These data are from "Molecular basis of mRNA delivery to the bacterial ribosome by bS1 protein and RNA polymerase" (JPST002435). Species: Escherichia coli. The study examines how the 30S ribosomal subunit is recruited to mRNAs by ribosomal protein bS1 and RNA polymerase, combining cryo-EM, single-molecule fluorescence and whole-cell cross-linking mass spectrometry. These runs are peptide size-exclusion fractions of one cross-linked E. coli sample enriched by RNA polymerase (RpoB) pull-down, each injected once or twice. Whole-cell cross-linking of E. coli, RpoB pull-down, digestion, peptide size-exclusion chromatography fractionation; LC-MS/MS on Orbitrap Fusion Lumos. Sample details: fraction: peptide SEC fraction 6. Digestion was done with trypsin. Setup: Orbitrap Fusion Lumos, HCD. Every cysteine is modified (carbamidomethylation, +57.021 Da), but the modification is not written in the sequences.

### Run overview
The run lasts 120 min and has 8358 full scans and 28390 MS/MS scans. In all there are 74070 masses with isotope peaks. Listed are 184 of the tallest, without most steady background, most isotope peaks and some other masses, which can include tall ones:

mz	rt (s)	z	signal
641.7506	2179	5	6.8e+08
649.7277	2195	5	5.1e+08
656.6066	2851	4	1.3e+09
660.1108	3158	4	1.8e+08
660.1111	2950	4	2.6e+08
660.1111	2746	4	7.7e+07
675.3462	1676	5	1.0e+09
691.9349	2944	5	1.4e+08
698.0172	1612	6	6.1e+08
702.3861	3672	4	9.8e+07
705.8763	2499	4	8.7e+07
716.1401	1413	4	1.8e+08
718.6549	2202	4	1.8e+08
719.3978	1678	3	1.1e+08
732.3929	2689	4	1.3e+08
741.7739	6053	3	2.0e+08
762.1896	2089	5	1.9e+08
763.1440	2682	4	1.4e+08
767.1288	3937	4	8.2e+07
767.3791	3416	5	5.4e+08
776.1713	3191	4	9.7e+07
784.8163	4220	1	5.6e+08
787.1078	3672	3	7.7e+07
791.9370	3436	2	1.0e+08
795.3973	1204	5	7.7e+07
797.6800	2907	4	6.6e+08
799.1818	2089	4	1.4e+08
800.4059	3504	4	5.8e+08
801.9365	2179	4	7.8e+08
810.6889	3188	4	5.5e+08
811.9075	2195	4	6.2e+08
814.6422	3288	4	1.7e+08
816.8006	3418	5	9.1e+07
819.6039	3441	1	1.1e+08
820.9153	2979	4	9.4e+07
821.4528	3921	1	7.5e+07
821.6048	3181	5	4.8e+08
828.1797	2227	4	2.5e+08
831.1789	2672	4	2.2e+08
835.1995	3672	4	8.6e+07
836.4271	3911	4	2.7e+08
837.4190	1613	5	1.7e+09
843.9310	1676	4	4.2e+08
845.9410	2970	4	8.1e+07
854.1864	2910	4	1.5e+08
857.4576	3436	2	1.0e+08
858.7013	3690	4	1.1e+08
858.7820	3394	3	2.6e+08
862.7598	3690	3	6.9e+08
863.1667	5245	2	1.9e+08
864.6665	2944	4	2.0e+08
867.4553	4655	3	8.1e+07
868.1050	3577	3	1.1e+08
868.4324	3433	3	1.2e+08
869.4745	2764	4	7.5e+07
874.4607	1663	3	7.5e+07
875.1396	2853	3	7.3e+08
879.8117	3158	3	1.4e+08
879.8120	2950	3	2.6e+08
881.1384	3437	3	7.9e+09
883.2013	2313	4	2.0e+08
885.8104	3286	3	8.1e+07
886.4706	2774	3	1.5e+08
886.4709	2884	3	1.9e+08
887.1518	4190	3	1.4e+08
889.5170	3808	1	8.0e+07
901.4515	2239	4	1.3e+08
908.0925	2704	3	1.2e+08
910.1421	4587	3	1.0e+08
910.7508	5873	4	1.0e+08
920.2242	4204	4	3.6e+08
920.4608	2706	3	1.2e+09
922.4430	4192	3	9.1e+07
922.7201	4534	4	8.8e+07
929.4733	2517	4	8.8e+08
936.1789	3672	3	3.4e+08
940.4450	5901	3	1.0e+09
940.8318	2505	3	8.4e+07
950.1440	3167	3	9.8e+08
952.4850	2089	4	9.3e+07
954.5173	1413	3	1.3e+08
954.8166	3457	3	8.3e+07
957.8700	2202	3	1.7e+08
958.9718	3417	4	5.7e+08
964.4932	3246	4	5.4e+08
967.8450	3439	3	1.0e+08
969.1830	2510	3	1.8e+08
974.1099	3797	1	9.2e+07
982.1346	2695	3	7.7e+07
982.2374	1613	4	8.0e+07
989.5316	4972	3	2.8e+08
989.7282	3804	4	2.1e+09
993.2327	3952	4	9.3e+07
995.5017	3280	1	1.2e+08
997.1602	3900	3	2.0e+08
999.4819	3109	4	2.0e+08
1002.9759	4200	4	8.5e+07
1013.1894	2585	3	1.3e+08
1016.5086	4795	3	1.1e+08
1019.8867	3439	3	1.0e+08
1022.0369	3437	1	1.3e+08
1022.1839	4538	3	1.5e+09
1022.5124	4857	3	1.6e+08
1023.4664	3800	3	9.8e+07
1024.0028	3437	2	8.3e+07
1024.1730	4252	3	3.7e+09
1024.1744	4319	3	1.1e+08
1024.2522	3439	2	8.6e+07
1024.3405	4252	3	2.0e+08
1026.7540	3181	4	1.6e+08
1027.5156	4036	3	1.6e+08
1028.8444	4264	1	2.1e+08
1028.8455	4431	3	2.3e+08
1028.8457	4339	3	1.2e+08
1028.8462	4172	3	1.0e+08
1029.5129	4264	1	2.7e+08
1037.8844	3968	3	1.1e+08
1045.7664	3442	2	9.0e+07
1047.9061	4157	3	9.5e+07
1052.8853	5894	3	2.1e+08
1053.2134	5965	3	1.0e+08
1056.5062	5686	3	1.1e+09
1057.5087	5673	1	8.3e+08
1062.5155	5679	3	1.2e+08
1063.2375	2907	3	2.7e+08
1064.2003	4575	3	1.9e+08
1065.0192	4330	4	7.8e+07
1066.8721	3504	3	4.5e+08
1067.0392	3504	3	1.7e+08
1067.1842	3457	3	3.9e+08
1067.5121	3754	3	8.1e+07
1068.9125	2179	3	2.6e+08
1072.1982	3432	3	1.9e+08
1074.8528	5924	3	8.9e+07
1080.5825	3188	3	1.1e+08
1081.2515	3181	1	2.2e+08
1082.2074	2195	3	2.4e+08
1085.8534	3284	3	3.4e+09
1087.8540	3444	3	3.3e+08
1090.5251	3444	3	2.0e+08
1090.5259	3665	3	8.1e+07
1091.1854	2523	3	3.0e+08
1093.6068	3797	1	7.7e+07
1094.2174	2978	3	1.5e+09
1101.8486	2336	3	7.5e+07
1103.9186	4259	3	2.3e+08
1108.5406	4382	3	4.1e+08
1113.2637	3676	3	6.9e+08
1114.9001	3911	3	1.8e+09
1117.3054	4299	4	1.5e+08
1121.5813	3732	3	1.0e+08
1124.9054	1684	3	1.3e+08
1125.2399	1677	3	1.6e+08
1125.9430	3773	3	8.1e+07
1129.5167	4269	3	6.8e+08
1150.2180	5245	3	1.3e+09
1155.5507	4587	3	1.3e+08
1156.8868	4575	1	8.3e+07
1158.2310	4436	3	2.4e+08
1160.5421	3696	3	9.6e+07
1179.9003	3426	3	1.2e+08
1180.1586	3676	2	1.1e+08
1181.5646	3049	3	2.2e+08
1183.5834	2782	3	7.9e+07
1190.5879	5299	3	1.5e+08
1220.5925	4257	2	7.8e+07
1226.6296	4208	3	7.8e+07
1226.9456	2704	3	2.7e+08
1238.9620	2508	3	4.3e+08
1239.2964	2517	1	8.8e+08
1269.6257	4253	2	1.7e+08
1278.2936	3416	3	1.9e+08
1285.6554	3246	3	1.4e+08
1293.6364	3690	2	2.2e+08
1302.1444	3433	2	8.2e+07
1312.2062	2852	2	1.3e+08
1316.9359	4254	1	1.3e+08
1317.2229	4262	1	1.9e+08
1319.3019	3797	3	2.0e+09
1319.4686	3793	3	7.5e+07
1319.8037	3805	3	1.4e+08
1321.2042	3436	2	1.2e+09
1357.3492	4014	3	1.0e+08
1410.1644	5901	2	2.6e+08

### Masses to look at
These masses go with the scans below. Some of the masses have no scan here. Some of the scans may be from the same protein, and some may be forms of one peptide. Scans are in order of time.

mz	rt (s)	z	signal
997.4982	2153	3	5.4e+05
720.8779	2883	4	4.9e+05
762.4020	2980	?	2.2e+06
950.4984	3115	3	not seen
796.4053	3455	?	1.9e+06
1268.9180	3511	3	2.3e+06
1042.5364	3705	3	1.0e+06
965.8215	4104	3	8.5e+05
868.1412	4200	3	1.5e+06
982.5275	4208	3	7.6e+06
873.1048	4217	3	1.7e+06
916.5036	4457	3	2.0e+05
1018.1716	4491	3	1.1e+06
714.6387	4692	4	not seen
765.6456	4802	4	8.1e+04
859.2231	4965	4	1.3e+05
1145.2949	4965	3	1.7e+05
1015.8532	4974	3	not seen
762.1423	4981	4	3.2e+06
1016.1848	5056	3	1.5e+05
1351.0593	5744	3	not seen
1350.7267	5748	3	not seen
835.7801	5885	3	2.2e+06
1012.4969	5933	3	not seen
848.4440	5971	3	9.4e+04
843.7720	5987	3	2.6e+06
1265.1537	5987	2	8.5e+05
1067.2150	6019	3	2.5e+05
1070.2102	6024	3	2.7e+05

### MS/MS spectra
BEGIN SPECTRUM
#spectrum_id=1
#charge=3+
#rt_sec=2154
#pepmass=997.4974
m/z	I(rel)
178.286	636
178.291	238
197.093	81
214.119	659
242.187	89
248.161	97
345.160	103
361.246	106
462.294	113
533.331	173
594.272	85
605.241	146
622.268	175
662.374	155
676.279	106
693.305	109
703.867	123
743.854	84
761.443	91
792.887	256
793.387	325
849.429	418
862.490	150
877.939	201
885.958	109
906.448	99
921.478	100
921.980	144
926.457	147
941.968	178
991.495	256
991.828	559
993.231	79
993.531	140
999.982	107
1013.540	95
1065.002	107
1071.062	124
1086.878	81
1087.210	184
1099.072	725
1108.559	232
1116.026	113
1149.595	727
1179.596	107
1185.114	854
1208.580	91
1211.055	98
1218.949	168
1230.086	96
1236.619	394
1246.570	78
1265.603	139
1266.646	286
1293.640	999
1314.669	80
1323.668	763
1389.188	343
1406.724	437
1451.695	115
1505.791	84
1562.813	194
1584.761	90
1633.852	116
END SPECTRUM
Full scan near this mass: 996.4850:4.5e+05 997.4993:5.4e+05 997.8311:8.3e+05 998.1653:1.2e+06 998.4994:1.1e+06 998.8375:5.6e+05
ID: VNMGGYATGNALAHAGVIGGADMTVEATLTK (0.99)
Source protein: L-asparaginase 1 (ansA, P0A963)
Peak labels:
- 197.093: b(2)-NH3
- 214.119: b(2)
- 248.161: y(2)
- 345.160: b(3)
- 361.246: y(3)
- 462.294: y(4)
- 533.331: y(5)
- 594.272: a(6)
- 605.241: b(6)-NH3
- 622.268: b(6)
- 662.374: y(6)
- 676.279: b(7)-NH3
- 693.305: b(7)
- 703.867: y(14) 2+
- 761.443: y(7)
- 792.887: b(17) 2+
- 793.387: b(17) 2+ 13C
- 849.429: b(18) 2+
- 862.490: y(8)
- 877.939: b(19) 2+
- 885.958: y(18) 2+
- 906.448: b(20) 2+
- 921.478: y(19) 2+
- 921.980: y(19) 2+ 13C
- 926.457: y(29) 3+
- 941.968: b(21) 2+
- 991.495: parent-H2O 3+
- 991.828: parent-NH3 3+
- 993.531: y(9)
- 1013.540: y(21) 2+
- 1065.002: b(23) 2+
- 1099.072: y(23) 2+
- 1108.559: y(10)
- 1149.595: y(24) 2+
- 1179.596: y(11)
- 1185.114: y(25) 2+
- 1236.619: y(12)
- 1266.646: y(26) 2+
- 1293.640: y(13)
- 1314.669: y(28)-H2O 2+
- 1323.668: y(28) 2+
- 1389.188: y(29) 2+
- 1406.724: y(14)
- 1505.791: y(15)
- 1562.813: y(16)
- 1584.761: b(17)
- 1633.852: y(17)

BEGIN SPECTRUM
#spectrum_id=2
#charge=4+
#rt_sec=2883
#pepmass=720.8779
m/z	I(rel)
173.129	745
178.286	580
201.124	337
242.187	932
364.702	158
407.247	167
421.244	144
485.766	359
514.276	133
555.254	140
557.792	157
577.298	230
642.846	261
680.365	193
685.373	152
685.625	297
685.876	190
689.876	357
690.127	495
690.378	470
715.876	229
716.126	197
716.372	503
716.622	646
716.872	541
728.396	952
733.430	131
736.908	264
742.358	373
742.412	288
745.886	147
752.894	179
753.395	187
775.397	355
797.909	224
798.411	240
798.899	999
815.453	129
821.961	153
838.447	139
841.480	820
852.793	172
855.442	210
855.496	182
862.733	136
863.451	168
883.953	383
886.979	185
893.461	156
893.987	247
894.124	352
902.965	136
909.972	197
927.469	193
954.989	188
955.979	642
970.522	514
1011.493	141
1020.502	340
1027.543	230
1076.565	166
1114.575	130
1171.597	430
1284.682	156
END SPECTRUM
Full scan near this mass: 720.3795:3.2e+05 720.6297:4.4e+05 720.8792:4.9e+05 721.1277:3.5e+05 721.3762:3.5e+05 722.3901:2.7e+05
ID: no peptide assigned

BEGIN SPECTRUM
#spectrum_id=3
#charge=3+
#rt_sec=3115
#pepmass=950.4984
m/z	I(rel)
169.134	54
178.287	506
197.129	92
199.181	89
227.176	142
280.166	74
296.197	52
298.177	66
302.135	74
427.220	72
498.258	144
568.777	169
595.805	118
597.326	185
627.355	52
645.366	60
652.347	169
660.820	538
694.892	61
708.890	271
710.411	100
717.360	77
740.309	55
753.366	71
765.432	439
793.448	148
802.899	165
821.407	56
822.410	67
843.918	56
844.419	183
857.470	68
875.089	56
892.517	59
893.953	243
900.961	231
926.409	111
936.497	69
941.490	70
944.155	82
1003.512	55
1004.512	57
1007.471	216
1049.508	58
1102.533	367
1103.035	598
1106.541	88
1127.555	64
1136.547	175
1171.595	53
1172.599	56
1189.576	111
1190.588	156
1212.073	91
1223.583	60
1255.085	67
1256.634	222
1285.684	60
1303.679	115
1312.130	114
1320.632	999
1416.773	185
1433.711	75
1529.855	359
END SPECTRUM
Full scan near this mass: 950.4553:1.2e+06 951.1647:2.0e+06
ID: VQQMIHPGVEALLLPSPISVEM(+15.99)SAMR (0.55); alternatively VQQMIHPGVEALLLPSPISVEMSAM(+15.99)R (0.30)
These differ only in where the modification sits.
Source protein: Phenylalanine--tRNA ligase beta subunit (pheT, P07395)
Peak labels under the best match:
- 199.181: internal LL-CO
- 227.176: internal LL
- 280.166: internal LPS-H2O
- 298.177: internal LPS
- 568.777: y(10) 2+
- 595.805: b(11) 2+
- 652.347: b(12) 2+
- 660.820: y(12) 2+
- 708.890: b(13) 2+
- 717.360: y(13) 2+
- 740.309: y(6)
- 765.432: b(14) 2+
- 857.470: b(16) 2+
- 926.409: y(8)
- 1102.533: b(10)-NH3
- 1136.547: y(10)
- 1172.599: b(11)-H2O
- 1223.583: y(11)
- 1256.634: y(12)-CH4SO
- 1285.684: b(12)-H2O
- 1303.679: b(12)
- 1320.632: y(12)
- 1416.773: b(13)
- 1433.711: y(13)
- 1529.855: b(14)

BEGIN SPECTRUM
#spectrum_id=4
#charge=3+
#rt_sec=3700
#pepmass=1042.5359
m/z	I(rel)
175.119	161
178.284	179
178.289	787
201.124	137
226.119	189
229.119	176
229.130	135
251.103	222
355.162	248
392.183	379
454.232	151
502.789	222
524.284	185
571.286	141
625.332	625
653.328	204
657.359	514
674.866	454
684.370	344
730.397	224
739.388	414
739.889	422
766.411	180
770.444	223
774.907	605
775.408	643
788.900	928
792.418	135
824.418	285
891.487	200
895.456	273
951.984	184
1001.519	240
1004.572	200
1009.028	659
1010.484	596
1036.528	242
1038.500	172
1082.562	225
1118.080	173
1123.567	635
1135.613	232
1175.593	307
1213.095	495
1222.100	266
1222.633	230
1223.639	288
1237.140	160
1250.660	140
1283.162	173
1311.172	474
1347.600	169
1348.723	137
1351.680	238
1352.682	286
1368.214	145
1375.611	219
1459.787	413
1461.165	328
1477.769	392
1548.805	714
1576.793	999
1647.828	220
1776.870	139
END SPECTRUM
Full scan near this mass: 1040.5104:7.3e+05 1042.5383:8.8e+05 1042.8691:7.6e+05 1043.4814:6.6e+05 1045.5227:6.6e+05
ID: DIYIGTLDAFPAQNFPPADYIALGHIHR (0.90)
Source protein: Nuclease SbcCD subunit D (sbcD, P0AG77)
Peak labels:
- 175.119: y(1)
- 201.124: a(2)
- 229.119: b(2)
- 392.183: b(3)
- 730.397: y(13) 2+
- 951.984: y(17)-NH3 2+
- 1009.028: y(18) 2+
- 1036.528: parent-H2O 3+
- 1082.562: y(19) 2+
- 1118.080: y(20) 2+
- 1175.593: y(21) 2+
- 1311.172: y(24) 2+
- 1459.787: y(13)

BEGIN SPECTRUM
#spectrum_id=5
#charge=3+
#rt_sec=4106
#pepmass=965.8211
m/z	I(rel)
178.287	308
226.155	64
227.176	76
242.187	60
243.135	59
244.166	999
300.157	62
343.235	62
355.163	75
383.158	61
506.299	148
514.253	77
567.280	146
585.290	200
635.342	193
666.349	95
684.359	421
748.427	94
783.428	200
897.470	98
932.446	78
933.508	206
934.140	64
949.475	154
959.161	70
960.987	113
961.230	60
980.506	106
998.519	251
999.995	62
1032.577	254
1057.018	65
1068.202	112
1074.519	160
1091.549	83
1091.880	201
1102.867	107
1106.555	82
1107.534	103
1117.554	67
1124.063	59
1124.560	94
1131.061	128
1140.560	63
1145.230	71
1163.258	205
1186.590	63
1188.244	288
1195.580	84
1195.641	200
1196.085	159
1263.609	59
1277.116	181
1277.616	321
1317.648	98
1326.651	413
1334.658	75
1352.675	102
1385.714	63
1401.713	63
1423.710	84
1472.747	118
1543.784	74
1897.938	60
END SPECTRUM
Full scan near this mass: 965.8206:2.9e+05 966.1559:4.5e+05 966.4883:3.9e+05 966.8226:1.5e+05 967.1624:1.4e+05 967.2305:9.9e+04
ID: EVGDLAVVNTPAGEASW(+3.99)YVNAIEYVKP (0.90)
Source protein: Transcription elongation factor GreB (greB, P64274)
Peak labels:
- 226.155: y(2)-H2O
- 243.135: internal IE
- 244.166: y(2)
- 300.157: internal DLA
- 343.235: y(3)
- 355.163: internal PAGE
- 383.158: b(4)-H2O
- 506.299: y(4)
- 514.253: b(5)
- 567.280: b(6)-H2O
- 585.290: b(6)
- 635.342: y(5)
- 666.349: b(7)-H2O
- 684.359: b(7)
- 748.427: y(6)
- 783.428: b(8)
- 897.470: b(9)
- 933.508: y(8)
- 949.475: y(17) 2+
- 980.506: b(10)-H2O
- 998.519: b(10)
- 999.995: y(18) 2+
- 1032.577: y(9)
- 1057.018: y(19) 2+
- 1106.555: y(20) 2+
- 1195.641: y(10)
- 1334.658: b(14)-H2O
- 1352.675: b(14)
- 1385.714: y(11)
- 1423.710: b(15)
- 1472.747: y(12)
- 1543.784: y(13)
- 1897.938: y(17)

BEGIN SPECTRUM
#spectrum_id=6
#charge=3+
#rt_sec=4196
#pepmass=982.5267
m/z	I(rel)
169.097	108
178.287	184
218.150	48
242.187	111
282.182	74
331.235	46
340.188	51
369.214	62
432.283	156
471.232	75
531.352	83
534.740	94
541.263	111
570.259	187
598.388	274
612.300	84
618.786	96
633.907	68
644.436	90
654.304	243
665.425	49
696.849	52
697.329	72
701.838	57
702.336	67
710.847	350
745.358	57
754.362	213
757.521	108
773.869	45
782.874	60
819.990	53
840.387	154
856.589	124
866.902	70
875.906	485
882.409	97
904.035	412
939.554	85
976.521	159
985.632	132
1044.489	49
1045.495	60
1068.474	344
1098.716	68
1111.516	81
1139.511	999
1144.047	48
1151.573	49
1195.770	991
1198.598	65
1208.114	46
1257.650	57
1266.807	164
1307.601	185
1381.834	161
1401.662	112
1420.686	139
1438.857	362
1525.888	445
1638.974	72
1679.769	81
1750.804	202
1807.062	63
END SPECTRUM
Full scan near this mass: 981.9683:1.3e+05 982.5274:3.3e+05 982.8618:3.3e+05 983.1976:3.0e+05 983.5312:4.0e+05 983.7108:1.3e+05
ID: NAERPEGQGEAPALSGDAPLEVLLVTLAK (0.99)
Source protein: Uncharacterized protein YfeC (yfeC, P0AD37)
Peak labels:
- 169.097: internal AP
- 218.150: y(2)
- 282.182: internal PAL
- 331.235: y(3)
- 340.188: internal PLE
- 369.214: internal PALS
- 432.283: y(4)
- 471.232: b(4)
- 531.352: y(5)
- 534.740: b(10) 2+
- 541.263: internal PALSGD
- 570.259: b(11) 2+
- 598.388: y(11) 2+
- 618.786: b(12) 2+
- 633.907: y(12) 2+
- 644.436: y(6)
- 654.304: b(13) 2+
- 665.425: internal PLEVLL
- 697.329: b(6)
- 701.838: b(14)-H2O 2+
- 702.336: b(14)-NH3 2+
- 710.847: b(14) 2+
- 745.358: b(15)-H2O 2+
- 757.521: y(7)
- 773.869: b(16)-H2O 2+
- 782.874: b(16) 2+
- 819.990: y(16) 2+
- 840.387: b(17) 2+
- 856.589: y(8)
- 866.902: b(18)-H2O 2+
- 875.906: b(18) 2+
- 882.409: b(8)
- 904.035: y(18) 2+
- 939.554: y(19) 2+
- 976.521: parent-H2O 3+
- 985.632: y(9)
- 1045.495: b(21) 2+
- 1068.474: b(10)
- 1098.716: y(10)
- 1111.516: a(11)
- 1139.511: b(11)
- 1151.573: b(23) 2+
- 1195.770: y(11)
- 1208.114: b(24) 2+
- 1257.650: b(25) 2+
- 1266.807: y(12)
- 1307.601: b(13)
- 1381.834: y(13)
- 1420.686: b(14)
- 1438.857: y(14)
- 1525.888: y(15)
- 1638.974: y(16)
- 1679.769: b(17)
- 1750.804: b(18)
- 1807.062: y(18)

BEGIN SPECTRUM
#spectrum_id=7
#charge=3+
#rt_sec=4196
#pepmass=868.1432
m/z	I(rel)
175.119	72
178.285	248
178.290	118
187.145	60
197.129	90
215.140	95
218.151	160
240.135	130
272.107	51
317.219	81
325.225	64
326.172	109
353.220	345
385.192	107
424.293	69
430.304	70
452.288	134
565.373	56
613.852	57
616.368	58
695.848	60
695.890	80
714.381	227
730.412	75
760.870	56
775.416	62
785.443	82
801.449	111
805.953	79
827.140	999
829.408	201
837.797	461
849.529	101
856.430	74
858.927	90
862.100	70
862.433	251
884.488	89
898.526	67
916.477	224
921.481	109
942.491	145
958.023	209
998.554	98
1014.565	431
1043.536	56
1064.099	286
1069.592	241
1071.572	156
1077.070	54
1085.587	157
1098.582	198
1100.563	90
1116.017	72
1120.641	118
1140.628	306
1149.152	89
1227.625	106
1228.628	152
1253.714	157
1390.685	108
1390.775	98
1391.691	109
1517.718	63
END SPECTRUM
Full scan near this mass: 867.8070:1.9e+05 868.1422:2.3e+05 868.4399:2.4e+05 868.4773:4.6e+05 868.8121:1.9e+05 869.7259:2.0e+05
ID: unassigned
Seems to contain ions of: TDLDKLVIEMETNGTIDPEEAIR, 3+, precursor 868.10. Ions: y(1) 175.119, y(6) 714.381, b(7) 785.443, y(7) 829.408, b(8) 898.526, y(8) 942.491, y(9) 1043.536, y(10) 1100.563

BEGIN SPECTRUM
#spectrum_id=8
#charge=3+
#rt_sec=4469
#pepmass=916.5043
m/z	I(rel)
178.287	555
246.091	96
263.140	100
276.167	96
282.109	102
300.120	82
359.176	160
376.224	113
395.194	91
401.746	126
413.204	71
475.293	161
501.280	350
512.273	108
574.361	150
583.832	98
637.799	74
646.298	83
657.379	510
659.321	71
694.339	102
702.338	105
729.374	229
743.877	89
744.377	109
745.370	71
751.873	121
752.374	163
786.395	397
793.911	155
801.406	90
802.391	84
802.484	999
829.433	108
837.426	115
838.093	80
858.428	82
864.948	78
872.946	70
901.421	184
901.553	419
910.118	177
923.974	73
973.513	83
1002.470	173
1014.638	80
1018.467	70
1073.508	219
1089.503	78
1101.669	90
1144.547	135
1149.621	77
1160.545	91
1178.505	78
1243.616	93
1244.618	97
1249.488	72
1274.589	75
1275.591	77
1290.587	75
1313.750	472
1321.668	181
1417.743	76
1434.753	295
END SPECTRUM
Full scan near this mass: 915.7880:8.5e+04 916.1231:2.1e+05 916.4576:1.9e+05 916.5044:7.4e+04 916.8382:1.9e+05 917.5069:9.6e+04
ID: YVLVVTSTTGQGDLPDSIVPLFQGIK (0.90)
Source protein: Uncharacterized protein YqcA (yqcA, P65368)
Peak labels:
- 263.140: b(2)
- 282.109: internal PDS-H2O
- 300.120: internal PDS
- 376.224: b(3)
- 401.746: y(7) 2+
- 413.204: internal LPDS
- 475.293: b(4)
- 512.273: internal PDSIV
- 574.361: b(5)
- 657.379: y(12) 2+
- 802.484: y(7)
- 901.553: y(8)
- 1014.638: y(9)
- 1101.669: y(10)
- 1149.621: b(11)
- 1313.750: y(12)
- 1321.668: b(13)
- 1434.753: b(14)
Likely also present: NMITGAAQM(+15.99)DGAILVVAATDGPMPQTR, 3+, precursor 915.79. Ions: b(2) 246.091, y(2) 276.167, b(3) 359.176, y(4) 501.280, b(7) 659.321, y(6) 729.374, y(7) 786.395, y(8) 901.421, y(9) 1002.470, y(10) 1073.508, y(11) 1144.547, y(12) 1243.616, b(13) 1290.587

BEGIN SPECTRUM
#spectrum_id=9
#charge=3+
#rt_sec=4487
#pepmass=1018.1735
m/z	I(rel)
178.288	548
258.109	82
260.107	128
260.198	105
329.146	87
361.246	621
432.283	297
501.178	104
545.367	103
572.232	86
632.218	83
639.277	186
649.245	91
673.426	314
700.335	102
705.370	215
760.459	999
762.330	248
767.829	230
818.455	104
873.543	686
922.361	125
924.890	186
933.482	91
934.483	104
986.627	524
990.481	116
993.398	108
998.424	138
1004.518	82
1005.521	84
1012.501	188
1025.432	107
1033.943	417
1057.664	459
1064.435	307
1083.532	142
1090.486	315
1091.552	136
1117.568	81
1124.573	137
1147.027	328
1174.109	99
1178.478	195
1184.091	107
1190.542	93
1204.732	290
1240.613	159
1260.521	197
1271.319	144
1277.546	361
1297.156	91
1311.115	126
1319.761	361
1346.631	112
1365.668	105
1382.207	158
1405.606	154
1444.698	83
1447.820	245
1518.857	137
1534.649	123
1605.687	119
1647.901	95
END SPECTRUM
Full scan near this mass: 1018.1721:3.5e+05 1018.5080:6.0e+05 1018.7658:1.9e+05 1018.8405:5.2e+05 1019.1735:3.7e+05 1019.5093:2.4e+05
ID: QTGCAMLCAANVQEAQDFALISQIATLK (0.98)
Source protein: Probable pyruvate-flavodoxin oxidoreductase (ydbK, P52647)
Peak labels:
- 258.109: internal QE
- 260.198: y(2)
- 329.146: internal QEA
- 361.246: y(3)
- 432.283: y(4)
- 501.178: b(5)-NH3
- 545.367: y(5)
- 632.218: b(6)-NH3
- 649.245: b(6)
- 673.426: y(6)
- 760.459: y(7)
- 762.330: b(7)
- 873.543: y(8)
- 922.361: b(8)
- 986.627: y(9)
- 993.398: b(9)
- 1012.501: parent-NH3 3+
- 1057.664: y(10)
- 1064.435: b(10)
- 1178.478: b(11)
- 1204.732: y(11)
- 1260.521: b(12)-NH3
- 1277.546: b(12)
- 1319.761: y(12)
- 1405.606: b(13)
- 1447.820: y(13)
- 1518.857: y(14)
- 1534.649: b(14)
- 1605.687: b(15)
- 1647.901: y(15)

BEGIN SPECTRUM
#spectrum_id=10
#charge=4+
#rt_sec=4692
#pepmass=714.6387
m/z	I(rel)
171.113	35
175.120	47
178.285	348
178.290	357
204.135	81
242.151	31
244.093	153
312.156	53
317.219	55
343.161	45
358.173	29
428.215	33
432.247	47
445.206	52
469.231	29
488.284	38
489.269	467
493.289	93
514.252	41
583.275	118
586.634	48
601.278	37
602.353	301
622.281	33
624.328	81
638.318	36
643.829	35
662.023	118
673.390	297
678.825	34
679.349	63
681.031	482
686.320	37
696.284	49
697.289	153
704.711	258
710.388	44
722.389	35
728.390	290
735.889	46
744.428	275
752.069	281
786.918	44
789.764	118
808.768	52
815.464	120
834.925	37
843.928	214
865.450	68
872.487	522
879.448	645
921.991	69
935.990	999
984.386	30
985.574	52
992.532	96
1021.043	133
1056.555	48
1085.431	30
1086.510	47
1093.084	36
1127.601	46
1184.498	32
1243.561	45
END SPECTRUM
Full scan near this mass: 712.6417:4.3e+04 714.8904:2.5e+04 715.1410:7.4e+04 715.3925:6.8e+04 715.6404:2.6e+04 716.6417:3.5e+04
ID: GLLAHSDGDVALHALTDALLGAAALGDIGK (0.99)
Source protein: 2-C-methyl-D-erythritol 2,4-cyclodiphosphate synthase (ispF, P62618)
Peak labels:
- 171.113: b(2)
- 204.135: y(2)
- 242.151: internal LGA
- 317.219: y(3)
- 343.161: internal GDVA
- 432.247: y(4)
- 489.269: y(5)
- 493.289: y(11) 2+
- 586.634: b(18) 3+
- 602.353: y(6)
- 624.328: b(19) 3+
- 643.829: b(13) 2+
- 662.023: b(20) 3+
- 673.390: y(7)
- 679.349: b(14) 2+
- 681.031: b(21) 3+
- 704.711: b(22) 3+
- 710.388: parent-NH3 4+
- 728.390: b(23) 3+
- 735.889: b(15) 2+
- 744.428: y(8)
- 752.069: b(24) 3+
- 789.764: b(25) 3+
- 808.768: b(26) 3+
- 815.464: y(9)
- 834.925: b(17)-H2O 2+
- 843.928: b(17) 2+
- 872.487: y(10)
- 879.448: b(18) 2+
- 935.990: b(19) 2+
- 985.574: y(11)
- 992.532: b(20) 2+
- 1021.043: b(21) 2+
- 1056.555: b(22) 2+
- 1127.601: b(24) 2+

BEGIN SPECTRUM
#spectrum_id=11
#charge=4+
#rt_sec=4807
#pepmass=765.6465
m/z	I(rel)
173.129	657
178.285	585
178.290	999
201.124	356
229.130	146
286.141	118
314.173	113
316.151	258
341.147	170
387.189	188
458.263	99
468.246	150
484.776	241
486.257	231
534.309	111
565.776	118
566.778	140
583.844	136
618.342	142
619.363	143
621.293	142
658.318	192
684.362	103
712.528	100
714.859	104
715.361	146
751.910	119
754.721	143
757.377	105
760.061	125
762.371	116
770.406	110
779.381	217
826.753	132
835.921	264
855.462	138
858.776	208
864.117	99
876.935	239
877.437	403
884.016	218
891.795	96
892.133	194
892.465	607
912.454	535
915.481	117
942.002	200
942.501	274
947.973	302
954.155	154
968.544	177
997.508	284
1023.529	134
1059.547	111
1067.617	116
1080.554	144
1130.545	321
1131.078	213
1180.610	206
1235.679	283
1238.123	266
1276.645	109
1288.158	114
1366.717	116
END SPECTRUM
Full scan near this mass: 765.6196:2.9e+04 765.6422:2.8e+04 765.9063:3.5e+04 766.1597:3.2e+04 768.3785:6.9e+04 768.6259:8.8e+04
ID: unassigned

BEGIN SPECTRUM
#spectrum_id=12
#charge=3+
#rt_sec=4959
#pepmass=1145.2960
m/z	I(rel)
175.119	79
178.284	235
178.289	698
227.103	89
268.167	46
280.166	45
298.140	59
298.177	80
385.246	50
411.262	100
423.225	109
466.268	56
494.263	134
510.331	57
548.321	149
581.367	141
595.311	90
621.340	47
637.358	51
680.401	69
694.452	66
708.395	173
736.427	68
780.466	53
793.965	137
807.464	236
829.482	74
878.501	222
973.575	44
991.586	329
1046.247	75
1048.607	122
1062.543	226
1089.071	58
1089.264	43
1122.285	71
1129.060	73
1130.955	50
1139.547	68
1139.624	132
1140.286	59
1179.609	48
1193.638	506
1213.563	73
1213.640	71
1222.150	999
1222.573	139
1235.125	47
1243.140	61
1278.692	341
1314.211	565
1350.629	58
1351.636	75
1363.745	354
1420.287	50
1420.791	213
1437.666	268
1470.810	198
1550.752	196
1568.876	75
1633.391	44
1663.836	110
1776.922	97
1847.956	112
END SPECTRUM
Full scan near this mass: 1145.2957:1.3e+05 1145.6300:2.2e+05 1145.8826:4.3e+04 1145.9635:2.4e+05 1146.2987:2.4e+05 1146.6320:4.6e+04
ID: APEPVTLVAIGPLTNIALLLSQCPECKPYIR (0.98)
Source protein: Non-specific ribonucleoside hydrolase RihC (rihC, Q8XA41)
Peak labels:
- 175.119: y(1)
- 227.103: internal PE
- 268.167: internal IGP
- 280.166: internal PVT-H2O
- 298.140: b(3)
- 298.177: internal PVT
- 385.246: internal TLVA
- 411.262: internal PVTL
- 423.225: internal PEPV
- 466.268: a(5)
- 494.263: b(5)
- 510.331: internal PVTLV
- 548.321: y(4)
- 581.367: internal PVTLVA
- 595.311: b(6)
- 637.358: internal PEPVTL
- 680.401: a(7)
- 708.395: b(7)
- 807.464: b(8)
- 878.501: b(9)
- 973.575: b(10)-H2O
- 991.586: b(10)
- 1046.247: y(28) 3+
- 1048.607: b(11)
- 1062.543: y(8)
- 1089.264: y(29) 3+
- 1139.624: parent-NH3 3+
- 1193.638: y(20) 2+
- 1213.640: y(21)-NH3 2+
- 1222.150: y(21) 2+
- 1222.573: y(9)
- 1278.692: y(22) 2+
- 1314.211: y(23) 2+
- 1350.629: y(10)
- 1351.636: y(10) 13C
- 1363.745: y(24) 2+
- 1420.287: y(25) 2+
- 1437.666: y(11)
- 1470.810: y(26) 2+
- 1550.752: y(12)
- 1568.876: y(28) 2+
- 1633.391: y(29) 2+
- 1663.836: y(13)
- 1776.922: y(14)
- 1847.956: y(15)

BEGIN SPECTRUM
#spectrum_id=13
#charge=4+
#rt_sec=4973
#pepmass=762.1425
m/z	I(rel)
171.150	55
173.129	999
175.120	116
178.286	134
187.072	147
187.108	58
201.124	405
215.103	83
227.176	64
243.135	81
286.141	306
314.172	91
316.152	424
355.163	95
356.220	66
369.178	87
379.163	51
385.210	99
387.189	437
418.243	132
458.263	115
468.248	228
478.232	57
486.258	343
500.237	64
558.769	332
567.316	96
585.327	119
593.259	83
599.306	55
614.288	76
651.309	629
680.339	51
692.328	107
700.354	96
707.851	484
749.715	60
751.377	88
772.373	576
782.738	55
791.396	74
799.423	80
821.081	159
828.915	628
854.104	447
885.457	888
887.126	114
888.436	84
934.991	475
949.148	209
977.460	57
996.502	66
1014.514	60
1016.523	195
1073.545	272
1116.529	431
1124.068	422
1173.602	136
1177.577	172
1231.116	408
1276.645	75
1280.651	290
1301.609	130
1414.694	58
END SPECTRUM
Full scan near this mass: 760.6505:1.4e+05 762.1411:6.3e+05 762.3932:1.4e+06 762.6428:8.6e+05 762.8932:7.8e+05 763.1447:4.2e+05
ID: SIDAVVDVTNYVLLELGQPMHAFDKDR (0.99)
Source protein: Phenylalanine--tRNA ligase beta subunit (pheT, P07395)
Peak labels:
- 173.129: a(2)
- 175.120: y(1)
- 187.072: internal DA
- 187.108: internal VD-CO
- 201.124: b(2)
- 215.103: internal VD
- 227.176: internal LL
- 243.135: internal LE
- 286.141: internal DAV
- 314.172: internal VVD
- 316.152: b(3)
- 356.220: internal LLE
- 369.178: b(4)-H2O
- 379.163: internal TNY
- 385.210: internal DAVV
- 387.189: b(4)
- 418.243: y(3)
- 458.263: a(5)
- 468.248: b(5)-H2O
- 478.232: internal VTNY
- 486.258: b(5)
- 558.769: y(9) 2+
- 567.316: b(6)-H2O
- 585.327: b(6)
- 614.288: y(10)-NH3 2+
- 651.309: y(11) 2+
- 680.339: y(5)
- 700.354: b(7)
- 707.851: y(12) 2+
- 749.715: y(19) 3+
- 751.377: y(6)
- 772.373: y(13) 2+
- 782.738: y(20) 3+
- 799.423: b(8)
- 821.081: y(21) 3+
- 828.915: y(14) 2+
- 854.104: y(22) 3+
- 885.457: y(15) 2+
- 887.126: y(23) 3+
- 888.436: y(7)
- 934.991: y(16) 2+
- 949.148: y(25) 3+
- 996.502: b(10)-H2O
- 1014.514: b(10)
- 1016.523: y(17) 2+
- 1073.545: y(18) 2+
- 1116.529: y(9)
- 1124.068: y(19) 2+
- 1173.602: y(20) 2+
- 1177.577: b(11)
- 1231.116: y(21) 2+
- 1276.645: b(12)
- 1280.651: y(22) 2+
- 1301.609: y(11)
- 1414.694: y(12)

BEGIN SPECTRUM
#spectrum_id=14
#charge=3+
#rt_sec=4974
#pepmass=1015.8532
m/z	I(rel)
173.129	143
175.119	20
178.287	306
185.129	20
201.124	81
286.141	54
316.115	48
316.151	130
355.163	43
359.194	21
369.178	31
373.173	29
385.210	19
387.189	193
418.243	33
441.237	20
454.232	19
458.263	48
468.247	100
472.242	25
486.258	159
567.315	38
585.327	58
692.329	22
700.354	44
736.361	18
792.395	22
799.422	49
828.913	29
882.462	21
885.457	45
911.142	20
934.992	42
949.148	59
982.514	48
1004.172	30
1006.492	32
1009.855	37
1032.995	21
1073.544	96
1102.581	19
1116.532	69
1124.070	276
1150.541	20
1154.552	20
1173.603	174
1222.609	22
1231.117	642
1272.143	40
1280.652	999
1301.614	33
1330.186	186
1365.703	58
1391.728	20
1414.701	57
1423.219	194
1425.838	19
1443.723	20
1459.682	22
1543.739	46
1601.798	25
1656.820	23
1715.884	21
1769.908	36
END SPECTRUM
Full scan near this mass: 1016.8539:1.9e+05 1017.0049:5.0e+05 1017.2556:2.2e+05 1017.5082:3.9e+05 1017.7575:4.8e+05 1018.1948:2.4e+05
Same neutral mass as scan 13, in a different charge state and at about the same time. Shared peaks include that scan's y(15) 2+, y(16) 2+, y(18) 2+, y(19) 2+, y(20) 2+, y(21) 2+, y(22) 2+ and y(25) 3+.
ID: SIDAVVDVTNYVLLELGQPMHAFDKDR (0.99)
Source protein: Phenylalanine--tRNA ligase beta subunit (pheT, P07395)
Peak labels:
- 173.129: a(2)
- 175.119: y(1)
- 201.124: b(2)
- 286.141: internal DAV
- 316.151: b(3)
- 359.194: a(4)
- 369.178: b(4)-H2O
- 385.210: internal DAVV
- 387.189: b(4)
- 418.243: y(3)
- 458.263: a(5)
- 468.247: b(5)-H2O
- 486.258: b(5)
- 567.315: b(6)-H2O
- 585.327: b(6)
- 700.354: b(7)
- 799.422: b(8)
- 828.913: y(14) 2+
- 882.462: b(9)-H2O
- 885.457: y(15) 2+
- 934.992: y(16) 2+
- 949.148: y(25) 3+
- 1009.855: parent-H2O 3+
- 1073.544: y(18) 2+
- 1116.532: y(9)
- 1124.070: y(19) 2+
- 1173.603: y(20) 2+
- 1222.609: y(21)-NH3 2+
- 1231.117: y(21) 2+
- 1272.143: y(22)-NH3 2+
- 1280.652: y(22) 2+
- 1301.614: y(11)
- 1330.186: y(23) 2+
- 1365.703: y(24) 2+
- 1414.701: y(12)
- 1423.219: y(25) 2+
- 1543.739: y(13)
- 1656.820: y(14)
- 1769.908: y(15)

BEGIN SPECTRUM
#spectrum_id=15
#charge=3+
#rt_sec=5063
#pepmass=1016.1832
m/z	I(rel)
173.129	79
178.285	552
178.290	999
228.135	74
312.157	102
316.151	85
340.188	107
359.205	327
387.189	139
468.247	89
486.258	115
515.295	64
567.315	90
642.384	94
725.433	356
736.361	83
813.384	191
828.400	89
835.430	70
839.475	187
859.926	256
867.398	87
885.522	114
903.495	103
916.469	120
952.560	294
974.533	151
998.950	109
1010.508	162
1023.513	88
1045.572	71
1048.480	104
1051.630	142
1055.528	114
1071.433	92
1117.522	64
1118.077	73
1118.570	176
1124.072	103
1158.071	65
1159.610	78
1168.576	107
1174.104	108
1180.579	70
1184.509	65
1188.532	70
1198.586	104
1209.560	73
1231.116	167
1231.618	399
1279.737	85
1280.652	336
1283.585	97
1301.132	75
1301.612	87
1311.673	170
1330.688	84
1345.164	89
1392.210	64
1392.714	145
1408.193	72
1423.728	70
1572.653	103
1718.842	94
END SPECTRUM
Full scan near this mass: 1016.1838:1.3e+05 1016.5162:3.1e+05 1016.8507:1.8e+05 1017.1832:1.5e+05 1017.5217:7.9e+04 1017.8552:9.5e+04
ID: SIDAVVDVTN(+0.98)YVLLELGQPMHAFDKDR (0.35); alternatively SIDAVVDVTNYVLLELGQPMHAFDKDR with an M+1 precursor (0.30); alternatively anything else (0.35)
A deamidated peptide is hard to tell from a heavier isotope of the unmodified one.
Source protein: Phenylalanine--tRNA ligase beta subunit (pheT, P07395), if the peptide is right
Peak labels under the best match:
- 173.129: a(2)
- 316.151: b(3)
- 387.189: b(4)
- 468.247: b(5)-H2O
- 486.258: b(5)
- 567.315: b(6)-H2O
- 1010.508: parent-NH3 3+
- 1174.104: y(20) 2+
- 1231.618: y(21) 2+
- 1283.585: y(11)-H2O
- 1301.612: y(11)
- 1330.688: y(23) 2+
- 1423.728: y(25) 2+

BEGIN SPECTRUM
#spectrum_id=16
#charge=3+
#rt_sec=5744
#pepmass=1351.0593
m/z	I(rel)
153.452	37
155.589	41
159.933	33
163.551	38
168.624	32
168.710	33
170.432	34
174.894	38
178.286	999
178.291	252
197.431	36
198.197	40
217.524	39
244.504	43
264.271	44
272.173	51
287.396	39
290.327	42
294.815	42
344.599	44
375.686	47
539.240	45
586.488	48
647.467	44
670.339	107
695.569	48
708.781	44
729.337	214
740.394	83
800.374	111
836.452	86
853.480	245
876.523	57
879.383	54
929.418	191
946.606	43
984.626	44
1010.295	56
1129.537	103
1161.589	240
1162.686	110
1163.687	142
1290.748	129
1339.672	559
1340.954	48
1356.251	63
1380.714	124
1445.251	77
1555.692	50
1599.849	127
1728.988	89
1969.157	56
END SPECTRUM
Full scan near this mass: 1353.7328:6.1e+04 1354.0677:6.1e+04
ID: DVAVLNQLPLVQPEIVPVGATIDDTLPITVEAPEACPR with an M+1 precursor (0.85); alternatively anything else (0.15)
Source protein: Phenylalanine--tRNA ligase beta subunit (pheT, P07395)
Peak labels:
- 272.173: y(2)
- 670.339: y(12) 2+
- 729.337: y(6)
- 740.394: b(7)
- 800.374: y(7)
- 836.452: b(8)-NH3
- 853.480: b(8)
- 929.418: y(8)
- 1129.537: y(10)
- 1161.589: y(22) 2+
- 1162.686: b(11)
- 1163.687: b(11) 13C
- 1290.748: b(12)
- 1339.672: y(12)
- 1380.714: y(26) 2+
- 1728.988: b(16)

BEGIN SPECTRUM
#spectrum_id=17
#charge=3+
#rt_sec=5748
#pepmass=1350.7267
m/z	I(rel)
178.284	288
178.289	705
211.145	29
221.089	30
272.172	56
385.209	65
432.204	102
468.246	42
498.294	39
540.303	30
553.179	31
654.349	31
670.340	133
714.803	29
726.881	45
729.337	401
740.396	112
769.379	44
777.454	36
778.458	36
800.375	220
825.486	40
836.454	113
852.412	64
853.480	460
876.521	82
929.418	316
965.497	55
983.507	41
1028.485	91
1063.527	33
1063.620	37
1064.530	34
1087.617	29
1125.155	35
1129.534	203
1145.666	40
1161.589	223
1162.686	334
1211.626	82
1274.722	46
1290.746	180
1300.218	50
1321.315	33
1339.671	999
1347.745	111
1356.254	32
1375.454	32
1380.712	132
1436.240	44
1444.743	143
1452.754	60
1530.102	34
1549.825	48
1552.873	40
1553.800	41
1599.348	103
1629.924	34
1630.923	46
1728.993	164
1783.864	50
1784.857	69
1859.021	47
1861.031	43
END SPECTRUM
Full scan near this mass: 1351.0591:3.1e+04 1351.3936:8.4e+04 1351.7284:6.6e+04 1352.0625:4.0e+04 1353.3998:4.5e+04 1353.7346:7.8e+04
ID: DVAVLNQLPLVQPEIVPVGATIDDTLPITVEAPEACPR (0.99)
Source protein: Phenylalanine--tRNA ligase beta subunit (pheT, P07395)
Peak labels:
- 211.145: internal LP
- 272.172: y(2)
- 385.209: b(4)
- 432.204: y(3)
- 468.246: internal QPEI
- 498.294: b(5)
- 540.303: internal PITVE
- 670.340: y(12) 2+
- 726.881: y(13) 2+
- 729.337: y(6)
- 740.396: b(7)
- 800.375: y(7)
- 825.486: a(8)
- 836.454: b(8)-NH3
- 853.480: b(8)
- 929.418: y(8)
- 1028.485: y(9)
- 1063.527: y(20) 2+
- 1063.620: b(10)
- 1129.534: y(10)
- 1145.666: b(11)-NH3
- 1161.589: y(22) 2+
- 1162.686: b(11)
- 1290.746: b(12)
- 1339.671: y(12)
- 1380.712: y(26) 2+
- 1436.240: y(27)-NH3 2+
- 1444.743: y(27) 2+
- 1452.754: y(13)
- 1553.800: y(14)
- 1599.348: y(30) 2+
- 1629.924: b(15)
- 1630.923: b(15) 13C
- 1728.993: b(16)
- 1783.864: y(16)
- 1784.857: y(16) 13C

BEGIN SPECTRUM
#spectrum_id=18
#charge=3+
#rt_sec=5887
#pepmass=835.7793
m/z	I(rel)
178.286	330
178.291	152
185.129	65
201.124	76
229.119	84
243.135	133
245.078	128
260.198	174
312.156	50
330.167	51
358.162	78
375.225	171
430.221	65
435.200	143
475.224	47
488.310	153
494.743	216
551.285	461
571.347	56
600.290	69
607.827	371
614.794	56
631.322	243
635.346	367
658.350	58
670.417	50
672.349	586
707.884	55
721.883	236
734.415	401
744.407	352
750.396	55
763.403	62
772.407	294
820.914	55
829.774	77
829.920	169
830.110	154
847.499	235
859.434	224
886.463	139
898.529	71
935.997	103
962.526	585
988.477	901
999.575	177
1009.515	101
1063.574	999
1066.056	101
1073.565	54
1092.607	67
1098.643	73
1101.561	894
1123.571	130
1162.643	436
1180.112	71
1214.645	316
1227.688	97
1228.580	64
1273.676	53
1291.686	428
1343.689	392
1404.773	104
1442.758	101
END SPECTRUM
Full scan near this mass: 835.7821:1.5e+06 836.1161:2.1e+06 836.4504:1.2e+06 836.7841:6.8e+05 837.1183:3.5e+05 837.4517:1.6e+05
ID: RYDPVIDELLEVTDLVM(+15.99)LDLK (0.99)
Source protein: Pyruvate formate-lyase 1-activating enzyme (pflA, P0A9N6)
Peak labels:
- 201.124: internal VT
- 229.119: internal ID
- 243.135: internal EL
- 245.078: internal DE
- 260.198: y(2)
- 312.156: internal DPV
- 330.167: internal EVT
- 358.162: internal IDE
- 375.225: y(3)
- 430.221: b(7) 2+
- 435.200: b(3)
- 475.224: internal YDPV
- 488.310: y(4)
- 494.743: b(8) 2+
- 551.285: b(9) 2+
- 571.347: y(5)-CH4SO
- 607.827: b(10) 2+
- 631.322: b(5)
- 635.346: y(5)
- 670.417: y(6)-CH4SO
- 672.349: b(11) 2+
- 721.883: b(12) 2+
- 734.415: y(6)
- 744.407: b(6)
- 763.403: b(13)-H2O 2+
- 772.407: b(13) 2+
- 820.914: b(14)-H2O 2+
- 829.774: parent-H2O 3+
- 829.920: b(14) 2+
- 830.110: parent-NH3 3+
- 847.499: y(7)
- 859.434: b(7)
- 886.463: b(15) 2+
- 898.529: y(8)-CH4SO
- 935.997: b(16) 2+
- 962.526: y(8)
- 988.477: b(8)
- 999.575: y(9)-CH4SO
- 1009.515: b(17) 2+
- 1063.574: y(9)
- 1066.056: b(18) 2+
- 1073.565: a(9)
- 1098.643: y(10)-CH4SO
- 1101.561: b(9)
- 1123.571: b(19) 2+
- 1162.643: y(10)
- 1180.112: b(20) 2+
- 1214.645: b(10)
- 1227.688: y(11)-CH4SO
- 1273.676: y(11)-H2O
- 1291.686: y(11)
- 1343.689: b(11)
- 1404.773: y(12)
- 1442.758: b(12)

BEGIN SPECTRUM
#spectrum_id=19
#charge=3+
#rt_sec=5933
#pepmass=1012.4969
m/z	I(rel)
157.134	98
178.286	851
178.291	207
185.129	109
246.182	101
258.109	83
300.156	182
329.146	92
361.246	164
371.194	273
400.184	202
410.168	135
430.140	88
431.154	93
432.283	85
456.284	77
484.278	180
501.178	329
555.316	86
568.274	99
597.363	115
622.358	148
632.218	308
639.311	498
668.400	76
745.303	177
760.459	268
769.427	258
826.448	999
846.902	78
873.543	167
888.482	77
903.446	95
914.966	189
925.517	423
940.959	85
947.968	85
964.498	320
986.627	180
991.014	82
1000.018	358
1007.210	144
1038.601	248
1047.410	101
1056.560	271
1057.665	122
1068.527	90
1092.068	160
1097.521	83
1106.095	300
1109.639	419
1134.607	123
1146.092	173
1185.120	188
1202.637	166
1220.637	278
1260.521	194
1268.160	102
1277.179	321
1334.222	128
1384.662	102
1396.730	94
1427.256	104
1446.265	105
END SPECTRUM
Relative to scan 9, this peptide measures about 17.03 Da lighter. Recurring here: that scan's y(3), y(4), y(7), y(8), y(9) and y(10). Shifted by that mass: that scan's b(6) to 632.218, b(7) to 745.303, b(10) to 1047.410, b(12) to 1260.521.
ID: (-17.03)-QTGCAMLCAANVQEAQDFALISQIATLK (0.90)
Source protein: Probable pyruvate-flavodoxin oxidoreductase (ydbK, P52647)
Peak labels:
- 329.146: internal QEA
- 361.246: y(3)
- 430.140: b(4)
- 432.283: y(4)
- 501.178: b(5)
- 632.218: b(6)
- 745.303: b(7)
- 760.459: y(7)
- 873.543: y(8)
- 888.482: y(16) 2+
- 986.627: y(9)
- 1047.410: b(10)
- 1057.665: y(10)
- 1146.092: y(21) 2+
- 1202.637: y(22) 2+
- 1260.521: b(12)
- 1268.160: y(23) 2+

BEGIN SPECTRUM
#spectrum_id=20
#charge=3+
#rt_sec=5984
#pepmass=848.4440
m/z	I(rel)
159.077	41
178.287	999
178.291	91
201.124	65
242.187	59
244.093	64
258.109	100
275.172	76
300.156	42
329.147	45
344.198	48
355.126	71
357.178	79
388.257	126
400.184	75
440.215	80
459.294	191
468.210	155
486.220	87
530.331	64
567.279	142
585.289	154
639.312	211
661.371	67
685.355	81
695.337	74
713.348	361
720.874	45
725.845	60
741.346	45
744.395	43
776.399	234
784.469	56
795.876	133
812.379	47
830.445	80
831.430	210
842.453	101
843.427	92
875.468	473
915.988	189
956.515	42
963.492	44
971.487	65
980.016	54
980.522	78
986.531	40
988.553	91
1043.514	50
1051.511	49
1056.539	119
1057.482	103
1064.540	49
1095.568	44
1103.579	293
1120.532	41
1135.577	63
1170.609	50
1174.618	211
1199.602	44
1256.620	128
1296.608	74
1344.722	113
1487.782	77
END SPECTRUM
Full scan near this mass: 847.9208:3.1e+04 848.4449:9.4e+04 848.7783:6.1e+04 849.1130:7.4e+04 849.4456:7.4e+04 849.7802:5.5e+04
ID: EQDLVQPFVE(+14.02)GLADIVDMAAIQK (0.90)
Source protein: Phosphoglucomutase (pgm, P36938)
Peak labels:
- 244.093: internal QD
- 258.109: b(2)
- 275.172: y(2)
- 300.156: internal VE(+14.02)G
- 344.198: internal PFV
- 355.126: b(3)-H2O
- 357.178: internal QDL
- 388.257: y(3)
- 459.294: y(4)
- 468.210: b(4)-H2O
- 486.220: b(4)
- 530.331: y(5)
- 567.279: b(5)-H2O
- 585.289: b(5)
- 661.371: y(6)
- 685.355: a(6)
- 695.337: b(6)-H2O
- 713.348: b(6)
- 744.395: y(14) 2+
- 776.399: y(7)
- 875.468: y(8)
- 915.988: y(17) 2+
- 980.016: y(18) 2+
- 980.522: y(18) 2+ 13C
- 988.553: y(9)
- 1056.539: b(9)
- 1103.579: y(10)
- 1174.618: y(11)
- 1199.602: b(10)
- 1256.620: b(11)
- 1344.722: y(13)
- 1487.782: y(14)

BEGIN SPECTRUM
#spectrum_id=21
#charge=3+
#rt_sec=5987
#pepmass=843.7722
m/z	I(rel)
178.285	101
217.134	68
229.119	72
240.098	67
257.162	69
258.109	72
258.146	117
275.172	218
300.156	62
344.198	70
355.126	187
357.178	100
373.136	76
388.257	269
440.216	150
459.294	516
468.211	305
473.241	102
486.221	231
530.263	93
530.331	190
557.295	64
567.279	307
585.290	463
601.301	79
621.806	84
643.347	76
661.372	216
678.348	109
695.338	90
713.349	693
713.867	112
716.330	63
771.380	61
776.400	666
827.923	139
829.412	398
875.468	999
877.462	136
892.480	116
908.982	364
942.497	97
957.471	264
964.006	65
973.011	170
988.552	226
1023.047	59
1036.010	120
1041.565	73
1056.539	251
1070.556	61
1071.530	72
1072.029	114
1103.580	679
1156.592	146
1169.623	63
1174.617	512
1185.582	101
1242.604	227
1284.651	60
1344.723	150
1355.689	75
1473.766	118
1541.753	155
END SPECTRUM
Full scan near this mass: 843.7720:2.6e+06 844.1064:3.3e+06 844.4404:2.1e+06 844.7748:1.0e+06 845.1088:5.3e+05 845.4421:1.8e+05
Relative to scan 20, this peptide measures about 14.02 Da lighter. Shared peaks include that scan's y(5), y(6), y(7), y(8), y(9), y(10), y(11) and y(13). Moved by the same mass, divided by the ion's charge: scan 20's b(10) to 1185.582, b(11) to 1242.604, y(14) to 1473.766, y(17) 2+ to 908.982, y(18) 2+ to 973.011.
ID: EQDLVQPFVEGLADIVDMAAIQK (0.99)
Source protein: Phosphoglucomutase (pgm, P36938)
Peak labels:
- 229.119: internal DL
- 240.098: b(2)-H2O
- 257.162: y(2)-H2O
- 258.109: b(2)
- 258.146: y(2)-NH3
- 275.172: y(2)
- 300.156: internal EGL
- 344.198: internal PFV
- 355.126: b(3)-H2O
- 357.178: internal QDL
- 373.136: b(3)
- 388.257: y(3)
- 459.294: y(4)
- 468.211: b(4)-H2O
- 473.241: internal PFVE
- 486.221: b(4)
- 530.263: internal PFVEG
- 530.331: y(5)
- 557.295: a(5)
- 567.279: b(5)-H2O
- 585.290: b(5)
- 643.347: internal PFVEGL
- 661.372: y(6)
- 695.338: b(6)-H2O
- 713.349: b(6)
- 776.400: y(7)
- 875.468: y(8)
- 908.982: y(17) 2+
- 957.471: b(8)
- 964.006: y(18)-H2O 2+
- 973.011: y(18) 2+
- 988.552: y(9)
- 1056.539: b(9)
- 1103.580: y(10)
- 1174.617: y(11)
- 1185.582: b(10)
- 1242.604: b(11)
- 1344.723: y(13)
- 1355.689: b(12)
- 1473.766: y(14)
- 1541.753: b(14)

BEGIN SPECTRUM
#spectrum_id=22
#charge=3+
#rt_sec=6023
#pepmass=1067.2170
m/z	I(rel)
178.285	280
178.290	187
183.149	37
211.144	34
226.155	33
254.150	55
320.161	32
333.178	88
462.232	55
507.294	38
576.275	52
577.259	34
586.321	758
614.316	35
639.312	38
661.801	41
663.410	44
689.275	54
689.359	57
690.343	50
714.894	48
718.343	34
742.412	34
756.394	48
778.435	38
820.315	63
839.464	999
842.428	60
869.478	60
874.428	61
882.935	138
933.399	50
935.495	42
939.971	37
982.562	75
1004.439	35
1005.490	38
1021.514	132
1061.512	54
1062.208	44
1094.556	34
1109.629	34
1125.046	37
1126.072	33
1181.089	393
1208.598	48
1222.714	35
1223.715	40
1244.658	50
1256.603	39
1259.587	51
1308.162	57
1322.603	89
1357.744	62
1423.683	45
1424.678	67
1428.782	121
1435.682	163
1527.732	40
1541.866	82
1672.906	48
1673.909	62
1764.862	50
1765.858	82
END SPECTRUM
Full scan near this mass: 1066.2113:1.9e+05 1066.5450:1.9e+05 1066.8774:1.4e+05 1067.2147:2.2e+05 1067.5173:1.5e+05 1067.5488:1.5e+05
ID: YGVPPELIIDFLALMGDSSDNIPGVPGVGEK (0.90)
Source protein: DNA polymerase I (polA, P00582)
Peak labels:
- 183.149: internal IP-CO
- 211.144: internal IP
- 254.150: internal GVP
- 320.161: b(3)
- 333.178: y(3)
- 507.294: internal PGVPGV
- 586.321: y(6)
- 663.410: internal PPELII
- 742.412: y(8)
- 756.394: b(7)
- 839.464: y(9)
- 869.478: b(8)
- 982.562: b(9)
- 1244.658: b(11)
- 1357.744: b(12)
- 1428.782: b(13)
- 1527.732: y(16)
- 1541.866: b(14)
- 1672.906: b(15)
- 1673.909: b(15) 13C

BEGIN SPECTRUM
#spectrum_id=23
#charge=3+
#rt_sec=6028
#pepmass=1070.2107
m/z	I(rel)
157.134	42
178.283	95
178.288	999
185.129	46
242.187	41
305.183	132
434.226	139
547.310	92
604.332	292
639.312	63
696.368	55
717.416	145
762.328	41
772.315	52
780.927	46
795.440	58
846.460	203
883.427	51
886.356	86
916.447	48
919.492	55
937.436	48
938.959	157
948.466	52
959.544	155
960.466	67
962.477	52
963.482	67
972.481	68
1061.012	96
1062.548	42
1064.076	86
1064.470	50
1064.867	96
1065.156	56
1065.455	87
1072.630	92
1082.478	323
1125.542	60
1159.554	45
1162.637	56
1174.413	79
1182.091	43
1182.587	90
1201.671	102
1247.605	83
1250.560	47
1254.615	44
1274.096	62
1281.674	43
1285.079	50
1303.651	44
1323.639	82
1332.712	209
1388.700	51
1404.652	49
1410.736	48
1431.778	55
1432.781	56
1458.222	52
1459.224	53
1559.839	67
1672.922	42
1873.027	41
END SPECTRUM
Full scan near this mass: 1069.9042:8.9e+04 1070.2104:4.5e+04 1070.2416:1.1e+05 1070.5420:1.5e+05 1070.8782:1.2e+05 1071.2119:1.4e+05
ID: DALNGDGENPVPASQAIQVMELIELGIESAK (0.99)
Source protein: Uncharacterized oxidoreductase YdgJ (ydgJ, P77376)
Peak labels:
- 157.134: internal AL-CO
- 185.129: internal AL
- 305.183: y(3)
- 434.226: y(4)
- 547.310: y(5)
- 604.332: y(6)
- 717.416: y(7)
- 772.315: b(8)
- 846.460: y(8)
- 886.356: b(9)
- 959.544: y(9)
- 1064.076: y(20) 2+
- 1064.470: b(11)-H2O
- 1065.455: b(11)-NH3
- 1072.630: y(10)
- 1082.478: b(11)
- 1201.671: y(11)
- 1250.560: b(13)
- 1332.712: y(12)
- 1431.778: y(13)
- 1432.781: y(13) 13C
- 1559.839: y(14)
- 1672.922: y(15)

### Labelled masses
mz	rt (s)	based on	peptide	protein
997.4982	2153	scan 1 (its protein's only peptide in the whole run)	VNMGGYATGNALAHAGVIGGADMTVEATLTK	ansA (rests on one peptide)
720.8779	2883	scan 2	not assigned	-
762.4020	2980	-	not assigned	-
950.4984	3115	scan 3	VQQMIHPGVEALLLPSPISVEM(+15.99)SAMR (site uncertain)	pheT
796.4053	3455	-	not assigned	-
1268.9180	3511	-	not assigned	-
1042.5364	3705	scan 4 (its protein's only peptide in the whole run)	DIYIGTLDAFPAQNFPPADYIALGHIHR	sbcD (rests on one peptide)
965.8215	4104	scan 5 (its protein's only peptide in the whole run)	EVGDLAVVNTPAGEASW(+3.99)YVNAIEYVKP	greB (rests on one peptide)
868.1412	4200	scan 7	not assigned	-
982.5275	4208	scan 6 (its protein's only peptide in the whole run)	NAERPEGQGEAPALSGDAPLEVLLVTLAK	yfeC (rests on one peptide)
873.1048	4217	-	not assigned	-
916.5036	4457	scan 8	YVLVVTSTTGQGDLPDSIVPLFQGIK	yqcA
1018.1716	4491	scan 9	QTGCAMLCAANVQEAQDFALISQIATLK	ydbK
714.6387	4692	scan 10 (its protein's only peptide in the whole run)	GLLAHSDGDVALHALTDALLGAAALGDIGK	ispF (rests on one peptide)
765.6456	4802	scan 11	not assigned	-
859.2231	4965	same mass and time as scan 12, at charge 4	APEPVTLVAIGPLTNIALLLSQCPECKPYIR	rihC
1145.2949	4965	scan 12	APEPVTLVAIGPLTNIALLLSQCPECKPYIR	rihC
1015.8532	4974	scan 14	SIDAVVDVTNYVLLELGQPMHAFDKDR	pheT
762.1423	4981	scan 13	SIDAVVDVTNYVLLELGQPMHAFDKDR	pheT
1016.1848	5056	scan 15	SIDAVVDVTN(+0.98)YVLLELGQPMHAFDKDR (only a guess)	pheT, if the peptide is right
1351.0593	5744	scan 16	DVAVLNQLPLVQPEIVPVGATIDDTLPITVEAPEACPR with an M+1 precursor	pheT
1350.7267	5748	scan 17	DVAVLNQLPLVQPEIVPVGATIDDTLPITVEAPEACPR	pheT
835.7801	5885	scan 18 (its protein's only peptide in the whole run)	RYDPVIDELLEVTDLVM(+15.99)LDLK	pflA (rests on one peptide)
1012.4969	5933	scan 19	(-17.03)-QTGCAMLCAANVQEAQDFALISQIATLK	ydbK
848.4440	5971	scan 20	EQDLVQPFVE(+14.02)GLADIVDMAAIQK	pgm
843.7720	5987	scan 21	EQDLVQPFVEGLADIVDMAAIQK	pgm
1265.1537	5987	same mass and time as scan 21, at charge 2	EQDLVQPFVEGLADIVDMAAIQK	pgm
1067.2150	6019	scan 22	YGVPPELIIDFLALMGDSSDNIPGVPGVGEK	polA
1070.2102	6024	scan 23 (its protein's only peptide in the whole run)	DALNGDGENPVPASQAIQVMELIELGIESAK	ydgJ (rests on one peptide)

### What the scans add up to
- Scans 3, 13, 14, 16 and 17: 3 peptides of Phenylalanine--tRNA ligase beta subunit (pheT, P07395). These scans cover residues 178-215, 245-271 and 520-545 of its 795 residues. Scan 15 may belong here too.